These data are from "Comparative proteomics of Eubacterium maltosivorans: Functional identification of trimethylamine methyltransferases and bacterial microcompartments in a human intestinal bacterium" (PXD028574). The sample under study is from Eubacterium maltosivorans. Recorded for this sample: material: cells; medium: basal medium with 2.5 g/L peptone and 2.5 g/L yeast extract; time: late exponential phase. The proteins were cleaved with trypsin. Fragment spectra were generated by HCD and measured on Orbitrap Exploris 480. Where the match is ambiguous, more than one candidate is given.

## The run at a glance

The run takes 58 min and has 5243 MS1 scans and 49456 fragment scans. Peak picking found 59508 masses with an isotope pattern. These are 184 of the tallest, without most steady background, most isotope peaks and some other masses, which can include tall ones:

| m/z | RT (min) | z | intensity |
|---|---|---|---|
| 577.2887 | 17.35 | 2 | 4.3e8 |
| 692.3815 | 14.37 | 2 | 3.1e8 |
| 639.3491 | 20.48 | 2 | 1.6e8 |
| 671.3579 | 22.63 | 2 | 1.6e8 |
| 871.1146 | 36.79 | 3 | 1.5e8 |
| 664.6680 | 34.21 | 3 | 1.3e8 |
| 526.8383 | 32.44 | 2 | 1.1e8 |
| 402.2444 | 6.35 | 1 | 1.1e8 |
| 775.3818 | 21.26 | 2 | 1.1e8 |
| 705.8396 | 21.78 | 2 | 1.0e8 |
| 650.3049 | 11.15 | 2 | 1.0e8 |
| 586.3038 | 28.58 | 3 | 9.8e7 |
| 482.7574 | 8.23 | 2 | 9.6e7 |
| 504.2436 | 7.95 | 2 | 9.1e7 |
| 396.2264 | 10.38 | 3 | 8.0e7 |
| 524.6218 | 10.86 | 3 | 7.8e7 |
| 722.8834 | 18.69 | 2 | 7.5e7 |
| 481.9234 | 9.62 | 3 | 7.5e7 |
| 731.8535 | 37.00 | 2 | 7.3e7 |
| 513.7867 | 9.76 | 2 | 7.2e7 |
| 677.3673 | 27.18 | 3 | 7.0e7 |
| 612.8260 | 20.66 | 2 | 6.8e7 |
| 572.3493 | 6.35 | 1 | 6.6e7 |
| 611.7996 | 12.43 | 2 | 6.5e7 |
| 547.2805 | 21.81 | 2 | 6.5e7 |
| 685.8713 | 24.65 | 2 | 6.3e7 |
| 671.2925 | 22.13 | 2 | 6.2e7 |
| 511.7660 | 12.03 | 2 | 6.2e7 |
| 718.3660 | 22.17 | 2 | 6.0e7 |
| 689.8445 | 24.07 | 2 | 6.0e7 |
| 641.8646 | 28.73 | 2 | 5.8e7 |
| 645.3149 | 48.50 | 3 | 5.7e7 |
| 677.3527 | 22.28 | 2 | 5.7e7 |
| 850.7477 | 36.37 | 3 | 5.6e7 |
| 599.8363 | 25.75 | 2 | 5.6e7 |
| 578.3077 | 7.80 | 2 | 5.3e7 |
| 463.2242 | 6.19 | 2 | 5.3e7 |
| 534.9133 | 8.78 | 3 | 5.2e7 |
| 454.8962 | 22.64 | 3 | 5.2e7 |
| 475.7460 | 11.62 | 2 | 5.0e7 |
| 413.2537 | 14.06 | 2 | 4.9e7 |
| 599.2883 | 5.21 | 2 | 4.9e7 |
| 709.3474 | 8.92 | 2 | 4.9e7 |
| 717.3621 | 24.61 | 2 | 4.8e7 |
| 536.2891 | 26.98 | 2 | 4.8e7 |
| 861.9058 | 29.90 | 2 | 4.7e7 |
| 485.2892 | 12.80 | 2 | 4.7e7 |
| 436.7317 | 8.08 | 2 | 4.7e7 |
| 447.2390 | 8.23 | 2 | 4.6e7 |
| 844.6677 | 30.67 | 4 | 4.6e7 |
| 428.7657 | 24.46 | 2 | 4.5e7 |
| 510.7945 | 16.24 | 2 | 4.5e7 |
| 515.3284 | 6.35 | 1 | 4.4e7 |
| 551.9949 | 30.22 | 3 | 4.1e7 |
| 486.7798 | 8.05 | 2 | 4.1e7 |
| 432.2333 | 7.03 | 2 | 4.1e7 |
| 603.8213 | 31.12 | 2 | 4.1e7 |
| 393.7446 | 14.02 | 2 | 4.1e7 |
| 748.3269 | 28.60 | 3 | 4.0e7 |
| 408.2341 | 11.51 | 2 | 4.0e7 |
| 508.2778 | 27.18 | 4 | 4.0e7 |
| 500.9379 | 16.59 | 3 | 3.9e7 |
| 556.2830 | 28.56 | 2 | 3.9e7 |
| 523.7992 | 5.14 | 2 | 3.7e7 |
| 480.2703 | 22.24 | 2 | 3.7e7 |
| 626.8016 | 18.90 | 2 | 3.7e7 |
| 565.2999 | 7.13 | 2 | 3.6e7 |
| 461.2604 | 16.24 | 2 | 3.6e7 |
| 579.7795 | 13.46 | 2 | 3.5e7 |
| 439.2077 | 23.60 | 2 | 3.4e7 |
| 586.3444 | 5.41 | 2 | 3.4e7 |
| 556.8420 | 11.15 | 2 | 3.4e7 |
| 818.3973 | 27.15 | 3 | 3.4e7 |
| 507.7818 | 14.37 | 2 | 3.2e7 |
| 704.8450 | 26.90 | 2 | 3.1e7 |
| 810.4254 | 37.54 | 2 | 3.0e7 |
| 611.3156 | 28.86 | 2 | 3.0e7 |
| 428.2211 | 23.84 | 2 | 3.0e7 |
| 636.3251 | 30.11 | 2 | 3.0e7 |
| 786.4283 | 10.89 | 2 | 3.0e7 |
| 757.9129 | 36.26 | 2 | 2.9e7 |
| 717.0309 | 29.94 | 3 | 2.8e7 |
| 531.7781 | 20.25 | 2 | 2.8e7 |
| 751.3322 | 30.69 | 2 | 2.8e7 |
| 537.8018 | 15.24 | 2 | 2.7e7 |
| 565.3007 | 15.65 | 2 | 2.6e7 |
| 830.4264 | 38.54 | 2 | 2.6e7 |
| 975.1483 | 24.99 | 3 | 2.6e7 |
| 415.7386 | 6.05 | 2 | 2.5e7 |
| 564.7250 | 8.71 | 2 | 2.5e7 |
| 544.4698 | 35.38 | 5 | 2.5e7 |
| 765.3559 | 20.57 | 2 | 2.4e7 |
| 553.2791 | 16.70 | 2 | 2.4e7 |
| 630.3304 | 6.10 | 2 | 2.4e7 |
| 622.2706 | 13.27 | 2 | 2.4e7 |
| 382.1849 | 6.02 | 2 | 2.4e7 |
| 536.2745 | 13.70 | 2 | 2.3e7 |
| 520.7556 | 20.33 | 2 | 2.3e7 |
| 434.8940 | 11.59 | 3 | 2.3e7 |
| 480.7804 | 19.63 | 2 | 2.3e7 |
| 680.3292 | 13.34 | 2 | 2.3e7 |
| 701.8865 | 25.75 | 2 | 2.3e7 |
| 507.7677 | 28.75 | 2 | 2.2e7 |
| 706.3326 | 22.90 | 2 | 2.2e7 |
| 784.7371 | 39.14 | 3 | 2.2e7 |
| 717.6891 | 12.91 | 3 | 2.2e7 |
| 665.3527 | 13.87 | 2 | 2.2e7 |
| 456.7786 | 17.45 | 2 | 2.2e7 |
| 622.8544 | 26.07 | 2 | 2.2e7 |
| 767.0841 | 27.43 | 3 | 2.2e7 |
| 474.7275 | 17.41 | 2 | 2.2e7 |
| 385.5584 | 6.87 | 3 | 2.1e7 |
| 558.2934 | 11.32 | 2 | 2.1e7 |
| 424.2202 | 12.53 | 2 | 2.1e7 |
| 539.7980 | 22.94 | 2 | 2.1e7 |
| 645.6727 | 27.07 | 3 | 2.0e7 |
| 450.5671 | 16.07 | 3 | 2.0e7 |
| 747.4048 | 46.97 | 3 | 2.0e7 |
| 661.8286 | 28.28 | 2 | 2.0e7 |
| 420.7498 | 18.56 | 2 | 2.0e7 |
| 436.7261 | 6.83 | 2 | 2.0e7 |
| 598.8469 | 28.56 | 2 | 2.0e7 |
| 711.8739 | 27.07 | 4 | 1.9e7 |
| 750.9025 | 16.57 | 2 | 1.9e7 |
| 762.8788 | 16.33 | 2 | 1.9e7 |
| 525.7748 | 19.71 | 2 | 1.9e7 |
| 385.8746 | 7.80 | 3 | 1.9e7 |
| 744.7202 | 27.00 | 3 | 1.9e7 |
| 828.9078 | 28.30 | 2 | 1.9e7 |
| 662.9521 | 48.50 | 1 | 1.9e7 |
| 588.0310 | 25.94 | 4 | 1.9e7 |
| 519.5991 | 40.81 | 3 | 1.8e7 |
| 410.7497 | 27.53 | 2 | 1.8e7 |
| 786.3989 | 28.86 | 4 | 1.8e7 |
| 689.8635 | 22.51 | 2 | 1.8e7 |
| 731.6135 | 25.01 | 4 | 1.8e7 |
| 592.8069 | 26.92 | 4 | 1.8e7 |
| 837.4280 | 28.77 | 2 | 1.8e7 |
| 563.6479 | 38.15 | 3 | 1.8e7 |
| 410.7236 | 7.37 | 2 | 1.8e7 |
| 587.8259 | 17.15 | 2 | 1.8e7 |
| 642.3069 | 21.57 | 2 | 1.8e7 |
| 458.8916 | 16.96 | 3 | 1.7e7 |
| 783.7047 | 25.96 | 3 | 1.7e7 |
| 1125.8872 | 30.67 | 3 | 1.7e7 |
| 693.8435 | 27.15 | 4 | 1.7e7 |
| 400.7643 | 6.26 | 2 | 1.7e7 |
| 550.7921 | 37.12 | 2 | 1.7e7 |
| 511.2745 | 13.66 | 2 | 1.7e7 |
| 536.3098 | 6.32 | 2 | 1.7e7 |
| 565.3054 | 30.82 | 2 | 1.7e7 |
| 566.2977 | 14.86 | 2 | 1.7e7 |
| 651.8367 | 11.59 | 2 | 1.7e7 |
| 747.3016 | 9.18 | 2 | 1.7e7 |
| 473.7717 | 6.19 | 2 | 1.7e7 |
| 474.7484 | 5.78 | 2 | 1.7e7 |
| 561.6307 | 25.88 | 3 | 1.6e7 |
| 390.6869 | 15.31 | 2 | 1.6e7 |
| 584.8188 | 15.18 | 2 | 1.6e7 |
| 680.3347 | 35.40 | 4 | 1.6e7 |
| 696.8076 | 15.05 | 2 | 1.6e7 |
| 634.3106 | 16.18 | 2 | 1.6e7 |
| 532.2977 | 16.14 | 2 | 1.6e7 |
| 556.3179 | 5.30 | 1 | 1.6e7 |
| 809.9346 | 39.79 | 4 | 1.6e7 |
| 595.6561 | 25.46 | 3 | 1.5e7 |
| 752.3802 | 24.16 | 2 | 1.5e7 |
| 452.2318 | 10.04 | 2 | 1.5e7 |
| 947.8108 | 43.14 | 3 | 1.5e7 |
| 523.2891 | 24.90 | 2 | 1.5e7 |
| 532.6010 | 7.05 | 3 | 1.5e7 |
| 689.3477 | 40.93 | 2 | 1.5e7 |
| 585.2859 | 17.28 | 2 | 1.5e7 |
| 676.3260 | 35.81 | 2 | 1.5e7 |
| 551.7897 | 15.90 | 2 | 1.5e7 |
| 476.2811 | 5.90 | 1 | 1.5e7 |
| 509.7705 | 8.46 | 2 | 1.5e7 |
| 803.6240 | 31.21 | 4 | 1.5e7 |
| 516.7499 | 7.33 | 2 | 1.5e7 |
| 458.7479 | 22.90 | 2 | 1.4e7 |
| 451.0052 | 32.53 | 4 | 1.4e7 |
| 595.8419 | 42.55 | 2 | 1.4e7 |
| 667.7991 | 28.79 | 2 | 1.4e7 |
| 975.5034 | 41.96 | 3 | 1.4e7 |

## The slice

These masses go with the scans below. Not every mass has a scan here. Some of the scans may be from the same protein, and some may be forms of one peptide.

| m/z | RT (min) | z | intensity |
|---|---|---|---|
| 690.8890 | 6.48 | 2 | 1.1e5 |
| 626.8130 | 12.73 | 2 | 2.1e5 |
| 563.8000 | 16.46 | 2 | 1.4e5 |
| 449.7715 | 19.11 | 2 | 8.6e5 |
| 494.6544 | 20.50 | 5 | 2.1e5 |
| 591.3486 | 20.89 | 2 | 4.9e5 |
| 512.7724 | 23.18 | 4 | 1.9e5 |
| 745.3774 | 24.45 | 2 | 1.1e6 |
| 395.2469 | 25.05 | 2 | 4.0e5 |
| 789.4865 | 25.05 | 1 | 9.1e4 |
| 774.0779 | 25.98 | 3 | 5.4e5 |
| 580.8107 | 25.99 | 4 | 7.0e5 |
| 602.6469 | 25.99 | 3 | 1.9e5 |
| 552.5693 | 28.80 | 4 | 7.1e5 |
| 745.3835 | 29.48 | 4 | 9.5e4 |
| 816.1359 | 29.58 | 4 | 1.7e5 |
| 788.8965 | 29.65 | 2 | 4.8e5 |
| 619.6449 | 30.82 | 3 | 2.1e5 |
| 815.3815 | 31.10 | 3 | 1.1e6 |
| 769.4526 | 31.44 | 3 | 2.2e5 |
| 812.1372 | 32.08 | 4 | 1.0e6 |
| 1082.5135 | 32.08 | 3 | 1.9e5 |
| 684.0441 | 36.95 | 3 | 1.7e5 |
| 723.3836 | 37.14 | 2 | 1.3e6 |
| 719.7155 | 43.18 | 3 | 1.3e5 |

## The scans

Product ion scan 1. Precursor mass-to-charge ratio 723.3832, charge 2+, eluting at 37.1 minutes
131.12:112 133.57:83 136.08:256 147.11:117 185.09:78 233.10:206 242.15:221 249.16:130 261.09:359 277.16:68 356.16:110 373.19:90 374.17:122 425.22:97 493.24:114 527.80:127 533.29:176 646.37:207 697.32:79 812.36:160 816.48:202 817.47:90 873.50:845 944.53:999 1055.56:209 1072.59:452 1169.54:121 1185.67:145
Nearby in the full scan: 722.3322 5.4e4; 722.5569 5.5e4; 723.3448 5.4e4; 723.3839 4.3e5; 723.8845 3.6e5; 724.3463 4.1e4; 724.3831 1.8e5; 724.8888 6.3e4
Peak labels: 533.29 [y4], 646.37 [y5 +I], 816.48 [y7 +GL], 873.50 [y8 +G], 944.53 [y9 +A], 1072.59 [y10 +Q], 1185.67 [y11 +L], 261.09 [b2 +EM], 374.17 [b3 +L], 1055.56 [y10-NH3], 356.16 [b3-H2O], 233.10 [a2], 242.15 [internal-LQ], 373.19 [internal-MLQ]
Best candidate: EMLQAGGLINLMR (very strong)

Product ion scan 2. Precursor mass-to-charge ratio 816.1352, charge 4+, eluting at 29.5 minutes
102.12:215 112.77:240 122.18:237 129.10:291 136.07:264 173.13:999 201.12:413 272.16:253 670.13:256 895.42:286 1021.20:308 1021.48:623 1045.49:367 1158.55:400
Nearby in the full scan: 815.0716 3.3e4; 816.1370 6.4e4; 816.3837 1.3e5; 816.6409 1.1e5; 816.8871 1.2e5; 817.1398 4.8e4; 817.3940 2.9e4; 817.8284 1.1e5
Peak labels: 895.42 [y15^2], 201.12 [b2 +SL], 272.16 [b3 +A], 1045.49 [b9], 1158.55 [b10 +L], 129.10 [y1-H2O], 173.13 [a2], 136.07 [imm Y]
Best candidate: SLAYIDHNMLQEGPENM[+15.9949]DDHIYIQTVAK (weak)

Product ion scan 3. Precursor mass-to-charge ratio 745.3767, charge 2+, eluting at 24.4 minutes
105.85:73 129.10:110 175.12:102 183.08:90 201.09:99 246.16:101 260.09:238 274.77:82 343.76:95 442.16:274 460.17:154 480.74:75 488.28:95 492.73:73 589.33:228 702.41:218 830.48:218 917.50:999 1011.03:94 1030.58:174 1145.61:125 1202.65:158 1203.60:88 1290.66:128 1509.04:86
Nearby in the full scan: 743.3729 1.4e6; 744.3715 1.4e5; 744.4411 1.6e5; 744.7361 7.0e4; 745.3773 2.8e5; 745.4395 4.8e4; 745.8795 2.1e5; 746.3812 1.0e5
Peak labels: 175.12 [y1 +R], 246.16 [y2 +A], 488.28 [y4 +EI], 589.33 [y5 +T], 702.41 [y6 +I], 830.48 [y7 +Q], 917.50 [y8 +S], 1030.58 [y9 +I], 1145.61 [y10 +D], 1202.65 [y11 +G], 201.09 [b2 +EA], 460.17 [b5 +SGD], 183.08 [b2-H2O], 442.16 [b5-H2O], 260.09 [internal-SGD]
Best candidate: EASGDISQITEIAR (very strong)

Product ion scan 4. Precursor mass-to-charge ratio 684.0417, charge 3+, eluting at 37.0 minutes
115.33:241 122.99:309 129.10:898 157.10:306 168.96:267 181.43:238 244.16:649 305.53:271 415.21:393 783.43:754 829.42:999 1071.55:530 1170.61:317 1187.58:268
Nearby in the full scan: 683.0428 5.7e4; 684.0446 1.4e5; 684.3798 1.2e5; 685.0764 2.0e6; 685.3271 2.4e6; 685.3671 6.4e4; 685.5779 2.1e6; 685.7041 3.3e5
Peak labels: 244.16 [y2 +PK], 829.42 [y7], 415.21 [y7^2], 1071.55 [y9 +EL], 1170.61 [y10 +V], 783.43 [y14^2], 157.10 [b2 +GV], 129.10 [a2]
Best candidate: GVLTNPLGKVELPDIEMPK (strong)

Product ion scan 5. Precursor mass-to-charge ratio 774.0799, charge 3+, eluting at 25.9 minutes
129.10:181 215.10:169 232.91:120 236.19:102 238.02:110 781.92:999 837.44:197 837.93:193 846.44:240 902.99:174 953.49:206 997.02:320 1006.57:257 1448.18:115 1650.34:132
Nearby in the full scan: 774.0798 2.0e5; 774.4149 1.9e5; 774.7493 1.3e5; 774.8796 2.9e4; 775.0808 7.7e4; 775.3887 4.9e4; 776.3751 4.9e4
Peak labels: 1006.57 [y9], 781.92 [y14^2], 846.44 [y15^2 +E], 902.99 [y16^2 +L], 953.49 [y17^2 +T], 997.02 [y18^2 +S], 215.10 [b2 +VD], 129.10 [y1-H2O], 837.93 [y15-NH3^2], 837.44 [b8-H2O]
Best candidate: VDLSTLEPLTAC[+71.0371]PHSPDKVVK (very weak)

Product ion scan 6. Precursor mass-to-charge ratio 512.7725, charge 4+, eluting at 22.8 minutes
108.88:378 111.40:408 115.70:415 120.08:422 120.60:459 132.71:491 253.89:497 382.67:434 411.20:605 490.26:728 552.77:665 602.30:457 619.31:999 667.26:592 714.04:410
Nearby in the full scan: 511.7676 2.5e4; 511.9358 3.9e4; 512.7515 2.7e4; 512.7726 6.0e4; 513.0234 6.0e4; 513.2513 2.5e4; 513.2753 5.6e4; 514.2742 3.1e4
Peak labels: 490.26 [y4], 619.31 [y5 +E], 552.77 [b9^2], 602.30 [b10^2 +V]
Best candidate: NKTKNEEYPVLIEVSER (strong)

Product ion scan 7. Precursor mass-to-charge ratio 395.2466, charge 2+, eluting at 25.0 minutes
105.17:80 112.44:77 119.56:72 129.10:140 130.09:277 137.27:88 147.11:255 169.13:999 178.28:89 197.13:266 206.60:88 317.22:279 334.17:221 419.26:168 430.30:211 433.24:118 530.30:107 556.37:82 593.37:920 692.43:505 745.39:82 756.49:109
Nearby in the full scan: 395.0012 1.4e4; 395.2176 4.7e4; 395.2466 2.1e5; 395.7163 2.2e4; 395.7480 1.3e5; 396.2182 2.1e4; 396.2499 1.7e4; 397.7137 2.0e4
Peak labels: 147.11 [y1 +K], 317.22 [y3 +GI], 430.30 [y4 +L], 593.37 [y5 +Y], 692.43 [y6 +V], 197.13 [b2 +PV], 530.30 [b5 +YLG], 129.10 [y1-H2O], 130.09 [y1-NH3], 169.13 [a2], 334.17 [internal-YLG], 433.24 [internal-VYLG]
Best candidate: PVYLGIK (very strong)

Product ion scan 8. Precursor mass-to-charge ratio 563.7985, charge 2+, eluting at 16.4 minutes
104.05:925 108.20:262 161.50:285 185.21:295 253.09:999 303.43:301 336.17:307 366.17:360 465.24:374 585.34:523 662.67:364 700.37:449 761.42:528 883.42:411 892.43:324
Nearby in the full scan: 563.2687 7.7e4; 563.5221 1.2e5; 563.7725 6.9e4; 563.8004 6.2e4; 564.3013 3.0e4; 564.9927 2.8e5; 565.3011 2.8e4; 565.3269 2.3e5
Peak labels: 761.42 [y7], 253.09 [b2 +DH], 366.17 [b3 +L], 465.24 [b4 +V], 104.05 [imm M]
Best candidate: DHLVVGEMVK (strong)

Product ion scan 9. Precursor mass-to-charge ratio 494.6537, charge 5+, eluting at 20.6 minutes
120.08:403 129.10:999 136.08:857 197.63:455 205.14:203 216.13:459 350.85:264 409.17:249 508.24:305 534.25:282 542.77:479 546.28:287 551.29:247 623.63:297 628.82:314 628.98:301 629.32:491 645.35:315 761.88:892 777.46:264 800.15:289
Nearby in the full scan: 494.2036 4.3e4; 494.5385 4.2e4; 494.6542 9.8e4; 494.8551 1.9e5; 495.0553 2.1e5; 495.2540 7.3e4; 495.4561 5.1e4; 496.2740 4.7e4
Peak labels: 546.28 [y4], 645.35 [y5 +V], 542.77 [y8^2 +C[+71.0371]HQ], 761.88 [y13^2], 508.24 [y13^3], 628.98 [y16^3 +FSK], 551.29 [b10^2], 534.25 [y8-NH3^2], 216.13 [internal-SK], 120.08 [imm F], 136.08 [imm Y], 629.32 [y16^3+i]
Best candidate: KHGVYFSKPGNGIC[+71.0371]HQVEIER (very weak)

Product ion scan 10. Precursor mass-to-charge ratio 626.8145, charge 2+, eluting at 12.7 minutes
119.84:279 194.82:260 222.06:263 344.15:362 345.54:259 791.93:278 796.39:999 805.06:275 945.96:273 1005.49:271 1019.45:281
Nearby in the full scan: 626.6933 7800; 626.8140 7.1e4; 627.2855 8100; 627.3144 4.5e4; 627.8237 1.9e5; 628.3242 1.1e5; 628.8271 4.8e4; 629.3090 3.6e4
Peak labels: 796.39 [y7], 344.15 [b4], 1005.49 [y9-H2O]
Best candidate: TGANISVSTM[+15.9949]QK (weak)

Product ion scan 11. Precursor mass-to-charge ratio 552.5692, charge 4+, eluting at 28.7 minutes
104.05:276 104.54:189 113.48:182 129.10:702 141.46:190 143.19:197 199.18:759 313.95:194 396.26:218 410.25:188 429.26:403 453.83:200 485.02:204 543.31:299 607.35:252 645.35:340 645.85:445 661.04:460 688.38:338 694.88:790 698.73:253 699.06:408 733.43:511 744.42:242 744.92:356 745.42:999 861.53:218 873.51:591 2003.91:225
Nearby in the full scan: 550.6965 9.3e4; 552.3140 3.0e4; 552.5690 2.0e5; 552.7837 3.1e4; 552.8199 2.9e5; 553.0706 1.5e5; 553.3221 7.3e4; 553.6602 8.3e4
Peak labels: 745.42 [y7], 873.51 [y8 +K], 645.35 [y12^2], 694.88 [y13^2 +V], 744.42 [y14^2 +V], 661.04 [y18^3], 698.73 [y19^3 +I], 607.35 [b5], 410.25 [b7^2 +LV], 543.31 [y10-H2O^2], 199.18 [a2], 104.05 [imm M], 645.85 [y12^2+i], 699.06 [y19^3+i], 744.92 [y14^2+i]
Best candidate: IIKDHLVVGEMVKGTEIGIR (strong)

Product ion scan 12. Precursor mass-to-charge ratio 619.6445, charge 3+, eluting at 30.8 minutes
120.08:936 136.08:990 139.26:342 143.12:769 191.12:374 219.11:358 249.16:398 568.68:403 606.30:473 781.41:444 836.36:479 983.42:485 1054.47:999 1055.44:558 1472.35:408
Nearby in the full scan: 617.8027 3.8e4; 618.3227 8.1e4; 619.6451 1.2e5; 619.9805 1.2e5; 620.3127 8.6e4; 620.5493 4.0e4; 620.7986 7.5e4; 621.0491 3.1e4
Peak labels: 606.30 [y5], 836.36 [y7 +DD], 983.42 [y8 +F], 1054.47 [y9 +A], 143.12 [a2], 191.12 [internal-AF-CO], 219.11 [internal-AF], 120.08 [imm F], 136.08 [imm Y]
Best candidate: VAYIATAIAFDDGMKDR (strong)

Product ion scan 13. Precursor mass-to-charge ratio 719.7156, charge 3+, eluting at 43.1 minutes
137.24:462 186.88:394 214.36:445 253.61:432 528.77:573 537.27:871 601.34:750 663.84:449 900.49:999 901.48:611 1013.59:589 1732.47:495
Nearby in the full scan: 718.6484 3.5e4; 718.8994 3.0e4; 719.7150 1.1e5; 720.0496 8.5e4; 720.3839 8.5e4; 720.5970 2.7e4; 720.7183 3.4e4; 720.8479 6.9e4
Peak labels: 601.34 [y6], 900.49 [y9 +ADL], 1013.59 [y10 +L]
Best candidate: QVLTM[+15.9949]LAENGALADLLNAGAR (weak)

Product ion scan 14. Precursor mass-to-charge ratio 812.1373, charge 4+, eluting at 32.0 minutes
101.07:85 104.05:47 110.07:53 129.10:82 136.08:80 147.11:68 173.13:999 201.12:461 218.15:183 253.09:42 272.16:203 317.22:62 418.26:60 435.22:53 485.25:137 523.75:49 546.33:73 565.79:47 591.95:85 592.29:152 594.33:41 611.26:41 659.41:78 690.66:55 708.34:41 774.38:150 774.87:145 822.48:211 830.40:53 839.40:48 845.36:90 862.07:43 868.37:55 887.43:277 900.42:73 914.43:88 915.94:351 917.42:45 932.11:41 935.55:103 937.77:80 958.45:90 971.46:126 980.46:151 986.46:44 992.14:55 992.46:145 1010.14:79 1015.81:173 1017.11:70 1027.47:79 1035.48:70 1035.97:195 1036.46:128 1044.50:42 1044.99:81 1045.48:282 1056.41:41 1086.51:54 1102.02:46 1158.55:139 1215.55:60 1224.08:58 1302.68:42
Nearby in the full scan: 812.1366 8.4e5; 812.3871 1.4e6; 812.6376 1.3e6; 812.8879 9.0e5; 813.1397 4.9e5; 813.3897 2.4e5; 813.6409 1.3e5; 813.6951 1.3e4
Peak labels: 147.11 [y1 +K], 218.15 [y2 +A], 317.22 [y3 +V], 418.26 [y4 +T], 546.33 [y5 +Q], 659.41 [y6 +I], 822.48 [y7 +Y], 935.55 [y8 +I], 594.33 [y10^2 +DH], 1302.68 [y11 +D], 774.38 [y13^2 +NM], 887.43 [y15^2 +PE], 591.95 [y15^3], 915.94 [y16^2 +G], 980.46 [y17^2 +E], 1044.50 [y18^2 +Q], 937.77 [y24^3], 992.14 [y25^3 +Y], 1015.81 [y26^3 +A], 201.12 [b2 +SL], 272.16 [b3 +A], 435.22 [b4 +Y], 914.43 [b8], 1045.48 [b9 +M], 1158.55 [b10 +L], 708.34 [b12^2 +QE], 1010.14 [b26^3], 129.10 [y1-H2O], 830.40 [y14-NH3^2], 971.46 [y17-H2O^2], 1035.48 [y18-H2O^2], 1035.97 [y18-NH3^2], 1027.47 [b9-H2O], 173.13 [a2], 253.09 [internal-DH], 101.07 [imm Q], 104.05 [imm M], 110.07 [imm H], 136.08 [imm Y], 592.29 [y15^3+i]
Best candidate: SLAYIDHNMLQEGPENMDDHIYIQTVAK (very strong)

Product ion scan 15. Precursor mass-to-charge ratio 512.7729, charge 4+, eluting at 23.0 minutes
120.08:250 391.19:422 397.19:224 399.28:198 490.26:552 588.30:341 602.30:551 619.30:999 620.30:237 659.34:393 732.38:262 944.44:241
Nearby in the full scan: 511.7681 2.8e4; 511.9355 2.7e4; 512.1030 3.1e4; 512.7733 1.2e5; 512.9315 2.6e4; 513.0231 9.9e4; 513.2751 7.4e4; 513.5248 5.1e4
The same precursor as scan 6 and at about the same time. Recurring here: scan 6's b10^2, y4 and y5.
Peak labels: 391.19 [y3 +SER], 490.26 [y4 +V], 619.30 [y5 +E], 732.38 [y6 +I], 602.30 [b10^2]
Best candidate: NKTKNEEYPVLIEVSER (strong)

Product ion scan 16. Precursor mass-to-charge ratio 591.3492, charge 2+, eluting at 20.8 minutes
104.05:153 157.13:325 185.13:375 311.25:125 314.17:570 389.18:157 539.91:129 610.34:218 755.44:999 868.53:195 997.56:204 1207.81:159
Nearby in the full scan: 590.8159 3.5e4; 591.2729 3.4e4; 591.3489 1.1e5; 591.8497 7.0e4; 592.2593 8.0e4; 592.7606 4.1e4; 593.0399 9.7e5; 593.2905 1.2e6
Peak labels: 755.44 [y7], 868.53 [y8 +I], 997.56 [y9 +E], 185.13 [b2 +LA], 314.17 [b3 +E], 157.13 [a2]
Best candidate: LAEIPNVQAVK (strong)

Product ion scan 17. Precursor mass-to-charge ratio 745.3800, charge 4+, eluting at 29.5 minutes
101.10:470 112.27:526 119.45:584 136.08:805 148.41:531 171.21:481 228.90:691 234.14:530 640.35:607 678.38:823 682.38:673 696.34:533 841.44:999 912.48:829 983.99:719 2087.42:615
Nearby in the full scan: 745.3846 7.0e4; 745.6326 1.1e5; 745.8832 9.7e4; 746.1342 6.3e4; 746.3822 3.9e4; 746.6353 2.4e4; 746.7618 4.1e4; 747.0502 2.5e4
Peak labels: 234.14 [y2 +SK], 678.38 [y6], 841.44 [y7 +Y], 912.48 [y8 +A], 682.38 [b13^2], 136.08 [imm Y]
Best candidate: VAGEHIAGRVPYIAGTGSNDTAYSIMLSK (weak)

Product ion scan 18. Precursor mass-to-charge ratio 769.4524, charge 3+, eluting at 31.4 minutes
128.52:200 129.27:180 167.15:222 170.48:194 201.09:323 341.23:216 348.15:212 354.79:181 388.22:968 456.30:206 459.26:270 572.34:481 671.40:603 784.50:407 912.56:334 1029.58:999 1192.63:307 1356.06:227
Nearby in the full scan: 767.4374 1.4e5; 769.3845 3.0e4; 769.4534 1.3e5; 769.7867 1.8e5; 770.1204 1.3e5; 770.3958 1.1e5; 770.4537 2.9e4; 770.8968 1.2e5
Peak labels: 388.22 [y4], 459.26 [y5 +A], 572.34 [y6 +I], 671.40 [y7 +V], 784.50 [y8 +L], 912.56 [y9 +Q], 201.09 [internal-AE]
Best candidate: VAAILKGQTVAENVQLVIAPGSK (strong)

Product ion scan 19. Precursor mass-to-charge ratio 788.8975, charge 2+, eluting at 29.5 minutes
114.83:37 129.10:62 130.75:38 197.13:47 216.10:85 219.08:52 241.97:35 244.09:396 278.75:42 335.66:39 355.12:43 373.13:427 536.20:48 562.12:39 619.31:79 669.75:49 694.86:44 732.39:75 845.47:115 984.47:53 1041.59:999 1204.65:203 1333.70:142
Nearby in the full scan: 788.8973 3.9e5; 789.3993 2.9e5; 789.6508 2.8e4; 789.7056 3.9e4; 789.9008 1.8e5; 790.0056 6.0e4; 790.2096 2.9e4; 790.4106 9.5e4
Peak labels: 619.31 [y5], 732.39 [y6 +I], 845.47 [y7 +L], 1041.59 [y9 +PV], 1204.65 [y10 +Y], 1333.70 [y11 +E], 244.09 [b2 +NE], 373.13 [b3 +E], 536.20 [b4 +Y], 216.10 [a2], 197.13 [internal-PV]
Best candidate: NEEYPVLIEVSER (very strong)

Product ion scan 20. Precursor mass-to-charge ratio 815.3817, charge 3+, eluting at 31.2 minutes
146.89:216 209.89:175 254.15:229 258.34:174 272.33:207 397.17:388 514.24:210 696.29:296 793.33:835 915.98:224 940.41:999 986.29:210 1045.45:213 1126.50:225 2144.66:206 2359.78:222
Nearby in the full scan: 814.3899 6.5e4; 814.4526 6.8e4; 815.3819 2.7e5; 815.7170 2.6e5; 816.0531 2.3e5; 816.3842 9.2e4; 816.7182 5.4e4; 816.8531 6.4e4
Peak labels: 696.29 [y6], 793.33 [y7 +P], 397.17 [y7^2], 940.41 [y8 +F], 1126.50 [y10 +SV], 254.15 [b3-H2O]
Best candidate: ATVTNMGAELGATTSVFPSDDMTK (weak)

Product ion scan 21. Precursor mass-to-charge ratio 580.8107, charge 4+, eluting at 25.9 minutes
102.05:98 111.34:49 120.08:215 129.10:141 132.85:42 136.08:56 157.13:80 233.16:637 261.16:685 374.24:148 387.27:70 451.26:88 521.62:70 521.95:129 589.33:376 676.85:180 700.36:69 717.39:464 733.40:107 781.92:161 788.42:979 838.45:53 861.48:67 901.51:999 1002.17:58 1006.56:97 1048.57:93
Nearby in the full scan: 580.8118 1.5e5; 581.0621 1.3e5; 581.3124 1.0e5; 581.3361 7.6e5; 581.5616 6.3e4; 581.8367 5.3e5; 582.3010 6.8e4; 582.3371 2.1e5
Peak labels: 1006.56 [y9], 676.85 [y12^2 +TAC[+71.0371]], 733.40 [y13^2 +L], 781.92 [y14^2 +P], 521.62 [y14^3], 129.10 [y1-H2O], 102.05 [imm E], 521.95 [y14^3+i]
Best candidate: VDLSTLEPLTAC[+71.0371]PHSPDKVVK (very weak)

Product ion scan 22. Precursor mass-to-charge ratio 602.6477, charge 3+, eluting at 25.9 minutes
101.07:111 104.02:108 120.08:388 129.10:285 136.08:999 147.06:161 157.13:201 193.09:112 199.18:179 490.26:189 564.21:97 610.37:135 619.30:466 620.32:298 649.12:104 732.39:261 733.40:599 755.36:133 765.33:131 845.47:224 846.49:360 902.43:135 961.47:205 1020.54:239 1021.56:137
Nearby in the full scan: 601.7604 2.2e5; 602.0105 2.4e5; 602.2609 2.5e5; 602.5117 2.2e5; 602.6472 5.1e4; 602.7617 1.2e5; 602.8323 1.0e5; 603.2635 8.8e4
Compared with scan 19, the neutral mass is about 229.14 Da heavier. The peaks in common include scan 19's y5, y6 and y7. Shifted by that mass: scan 19's b4 to 765.33 (b6 here).
Peak labels: 490.26 [y4], 619.30 [y5 +E], 732.39 [y6 +I], 845.47 [y7 +L], 765.33 [b6], 961.47 [b8 +PV], 136.08 [imm Y]
Best candidate: TKNEEYPVLIEVSER (strong)

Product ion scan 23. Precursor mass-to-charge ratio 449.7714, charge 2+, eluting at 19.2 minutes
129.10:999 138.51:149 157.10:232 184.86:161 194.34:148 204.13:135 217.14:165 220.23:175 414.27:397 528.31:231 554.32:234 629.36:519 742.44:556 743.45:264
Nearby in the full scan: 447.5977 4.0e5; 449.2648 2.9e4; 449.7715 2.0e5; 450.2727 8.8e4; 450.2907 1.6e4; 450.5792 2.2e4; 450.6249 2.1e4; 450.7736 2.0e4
Peak labels: 204.13 [y2 +GK], 414.27 [y4 +PL], 528.31 [y5 +N], 629.36 [y6 +T], 742.44 [y7 +L], 157.10 [b2 +GV], 129.10 [a2]
Best candidate: GVLTNPLGK (very strong)

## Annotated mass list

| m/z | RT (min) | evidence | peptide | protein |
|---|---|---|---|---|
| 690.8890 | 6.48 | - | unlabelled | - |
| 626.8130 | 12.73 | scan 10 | TGANISVSTM[+15.9949]QK (uncertain) | dapA, if the peptide is right |
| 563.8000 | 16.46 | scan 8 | DHLVVGEMVK | Aconitate hydratase (A0A4P9C822) |
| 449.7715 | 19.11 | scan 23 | GVLTNPLGK | Aconitate hydratase (A0A4P9C822) |
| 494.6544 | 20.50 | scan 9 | KHGVYFSKPGNGIC[+71.0371]HQVEIER (only a guess) | Aconitate hydratase (A0A4P9C822), if the peptide is right |
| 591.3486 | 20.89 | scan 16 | LAEIPNVQAVK | dapA |
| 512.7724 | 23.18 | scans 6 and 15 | NKTKNEEYPVLIEVSER | Aconitate hydratase (A0A4P9C822) |
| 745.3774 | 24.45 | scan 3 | EASGDISQITEIAR | dapA |
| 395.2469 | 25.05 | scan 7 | PVYLGIK | Aconitate hydratase (A0A4P9C822) |
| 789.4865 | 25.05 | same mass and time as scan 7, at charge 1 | PVYLGIK | Aconitate hydratase (A0A4P9C822) |
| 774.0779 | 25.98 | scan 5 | VDLSTLEPLTAC[+71.0371]PHSPDKVVK (only a guess) | Aconitate hydratase (A0A4P9C822), if the peptide is right |
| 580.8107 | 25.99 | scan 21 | VDLSTLEPLTAC[+71.0371]PHSPDKVVK (only a guess) | Aconitate hydratase (A0A4P9C822), if the peptide is right |
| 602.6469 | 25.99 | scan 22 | TKNEEYPVLIEVSER | Aconitate hydratase (A0A4P9C822) |
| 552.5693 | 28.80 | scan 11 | IIKDHLVVGEMVKGTEIGIR | Aconitate hydratase (A0A4P9C822) |
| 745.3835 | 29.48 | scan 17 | VAGEHIAGRVPYIAGTGSNDTAYSIMLSK (uncertain) | dapA, if the peptide is right |
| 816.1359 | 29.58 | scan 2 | SLAYIDHNMLQEGPENM[+15.9949]DDHIYIQTVAK (uncertain) | Aconitate hydratase (A0A4P9C822), if the peptide is right |
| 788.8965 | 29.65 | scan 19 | NEEYPVLIEVSER | Aconitate hydratase (A0A4P9C822) |
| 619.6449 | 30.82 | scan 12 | VAYIATAIAFDDGMKDR | Adenosylcobinamide kinase (A0A4P9CDG1) |
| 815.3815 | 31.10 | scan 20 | ATVTNMGAELGATTSVFPSDDMTK (uncertain) | Aconitate hydratase (A0A4P9C822), if the peptide is right |
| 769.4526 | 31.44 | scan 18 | VAAILKGQTVAENVQLVIAPGSK | Aconitate hydratase (A0A4P9C822) |
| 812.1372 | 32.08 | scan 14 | SLAYIDHNMLQEGPENMDDHIYIQTVAK | Aconitate hydratase (A0A4P9C822) |
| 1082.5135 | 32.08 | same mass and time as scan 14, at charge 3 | SLAYIDHNMLQEGPENMDDHIYIQTVAK | Aconitate hydratase (A0A4P9C822) |
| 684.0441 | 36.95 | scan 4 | GVLTNPLGKVELPDIEMPK | Aconitate hydratase (A0A4P9C822) |
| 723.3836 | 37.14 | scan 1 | EMLQAGGLINLMR | Aconitate hydratase (A0A4P9C822) |
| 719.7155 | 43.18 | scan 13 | QVLTM[+15.9949]LAENGALADLLNAGAR (uncertain) | Aconitate hydratase (A0A4P9C822), if the peptide is right |

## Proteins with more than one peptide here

- Scans 1, 4, 6, 7, 8, 11, 14, 15, 18, 19, 22 and 23: 11 peptides of Aconitate hydratase (CPZ25_009785, A0A4P9C822). These scans cover residues 9-28, 59-86, 308-330, 407-425, 542-548, 606-622 and 625-637 of its 640 residues. Scans 2, 5, 9, 13, 20 and 21 may belong here too.
- Scans 3 and 16: 2 peptides of 4-hydroxy-tetrahydrodipicolinate synthase (dapA, A0A4P9CCX2). These scans cover residues 153-177 of its 293 residues. Scans 10 and 17 may belong here too.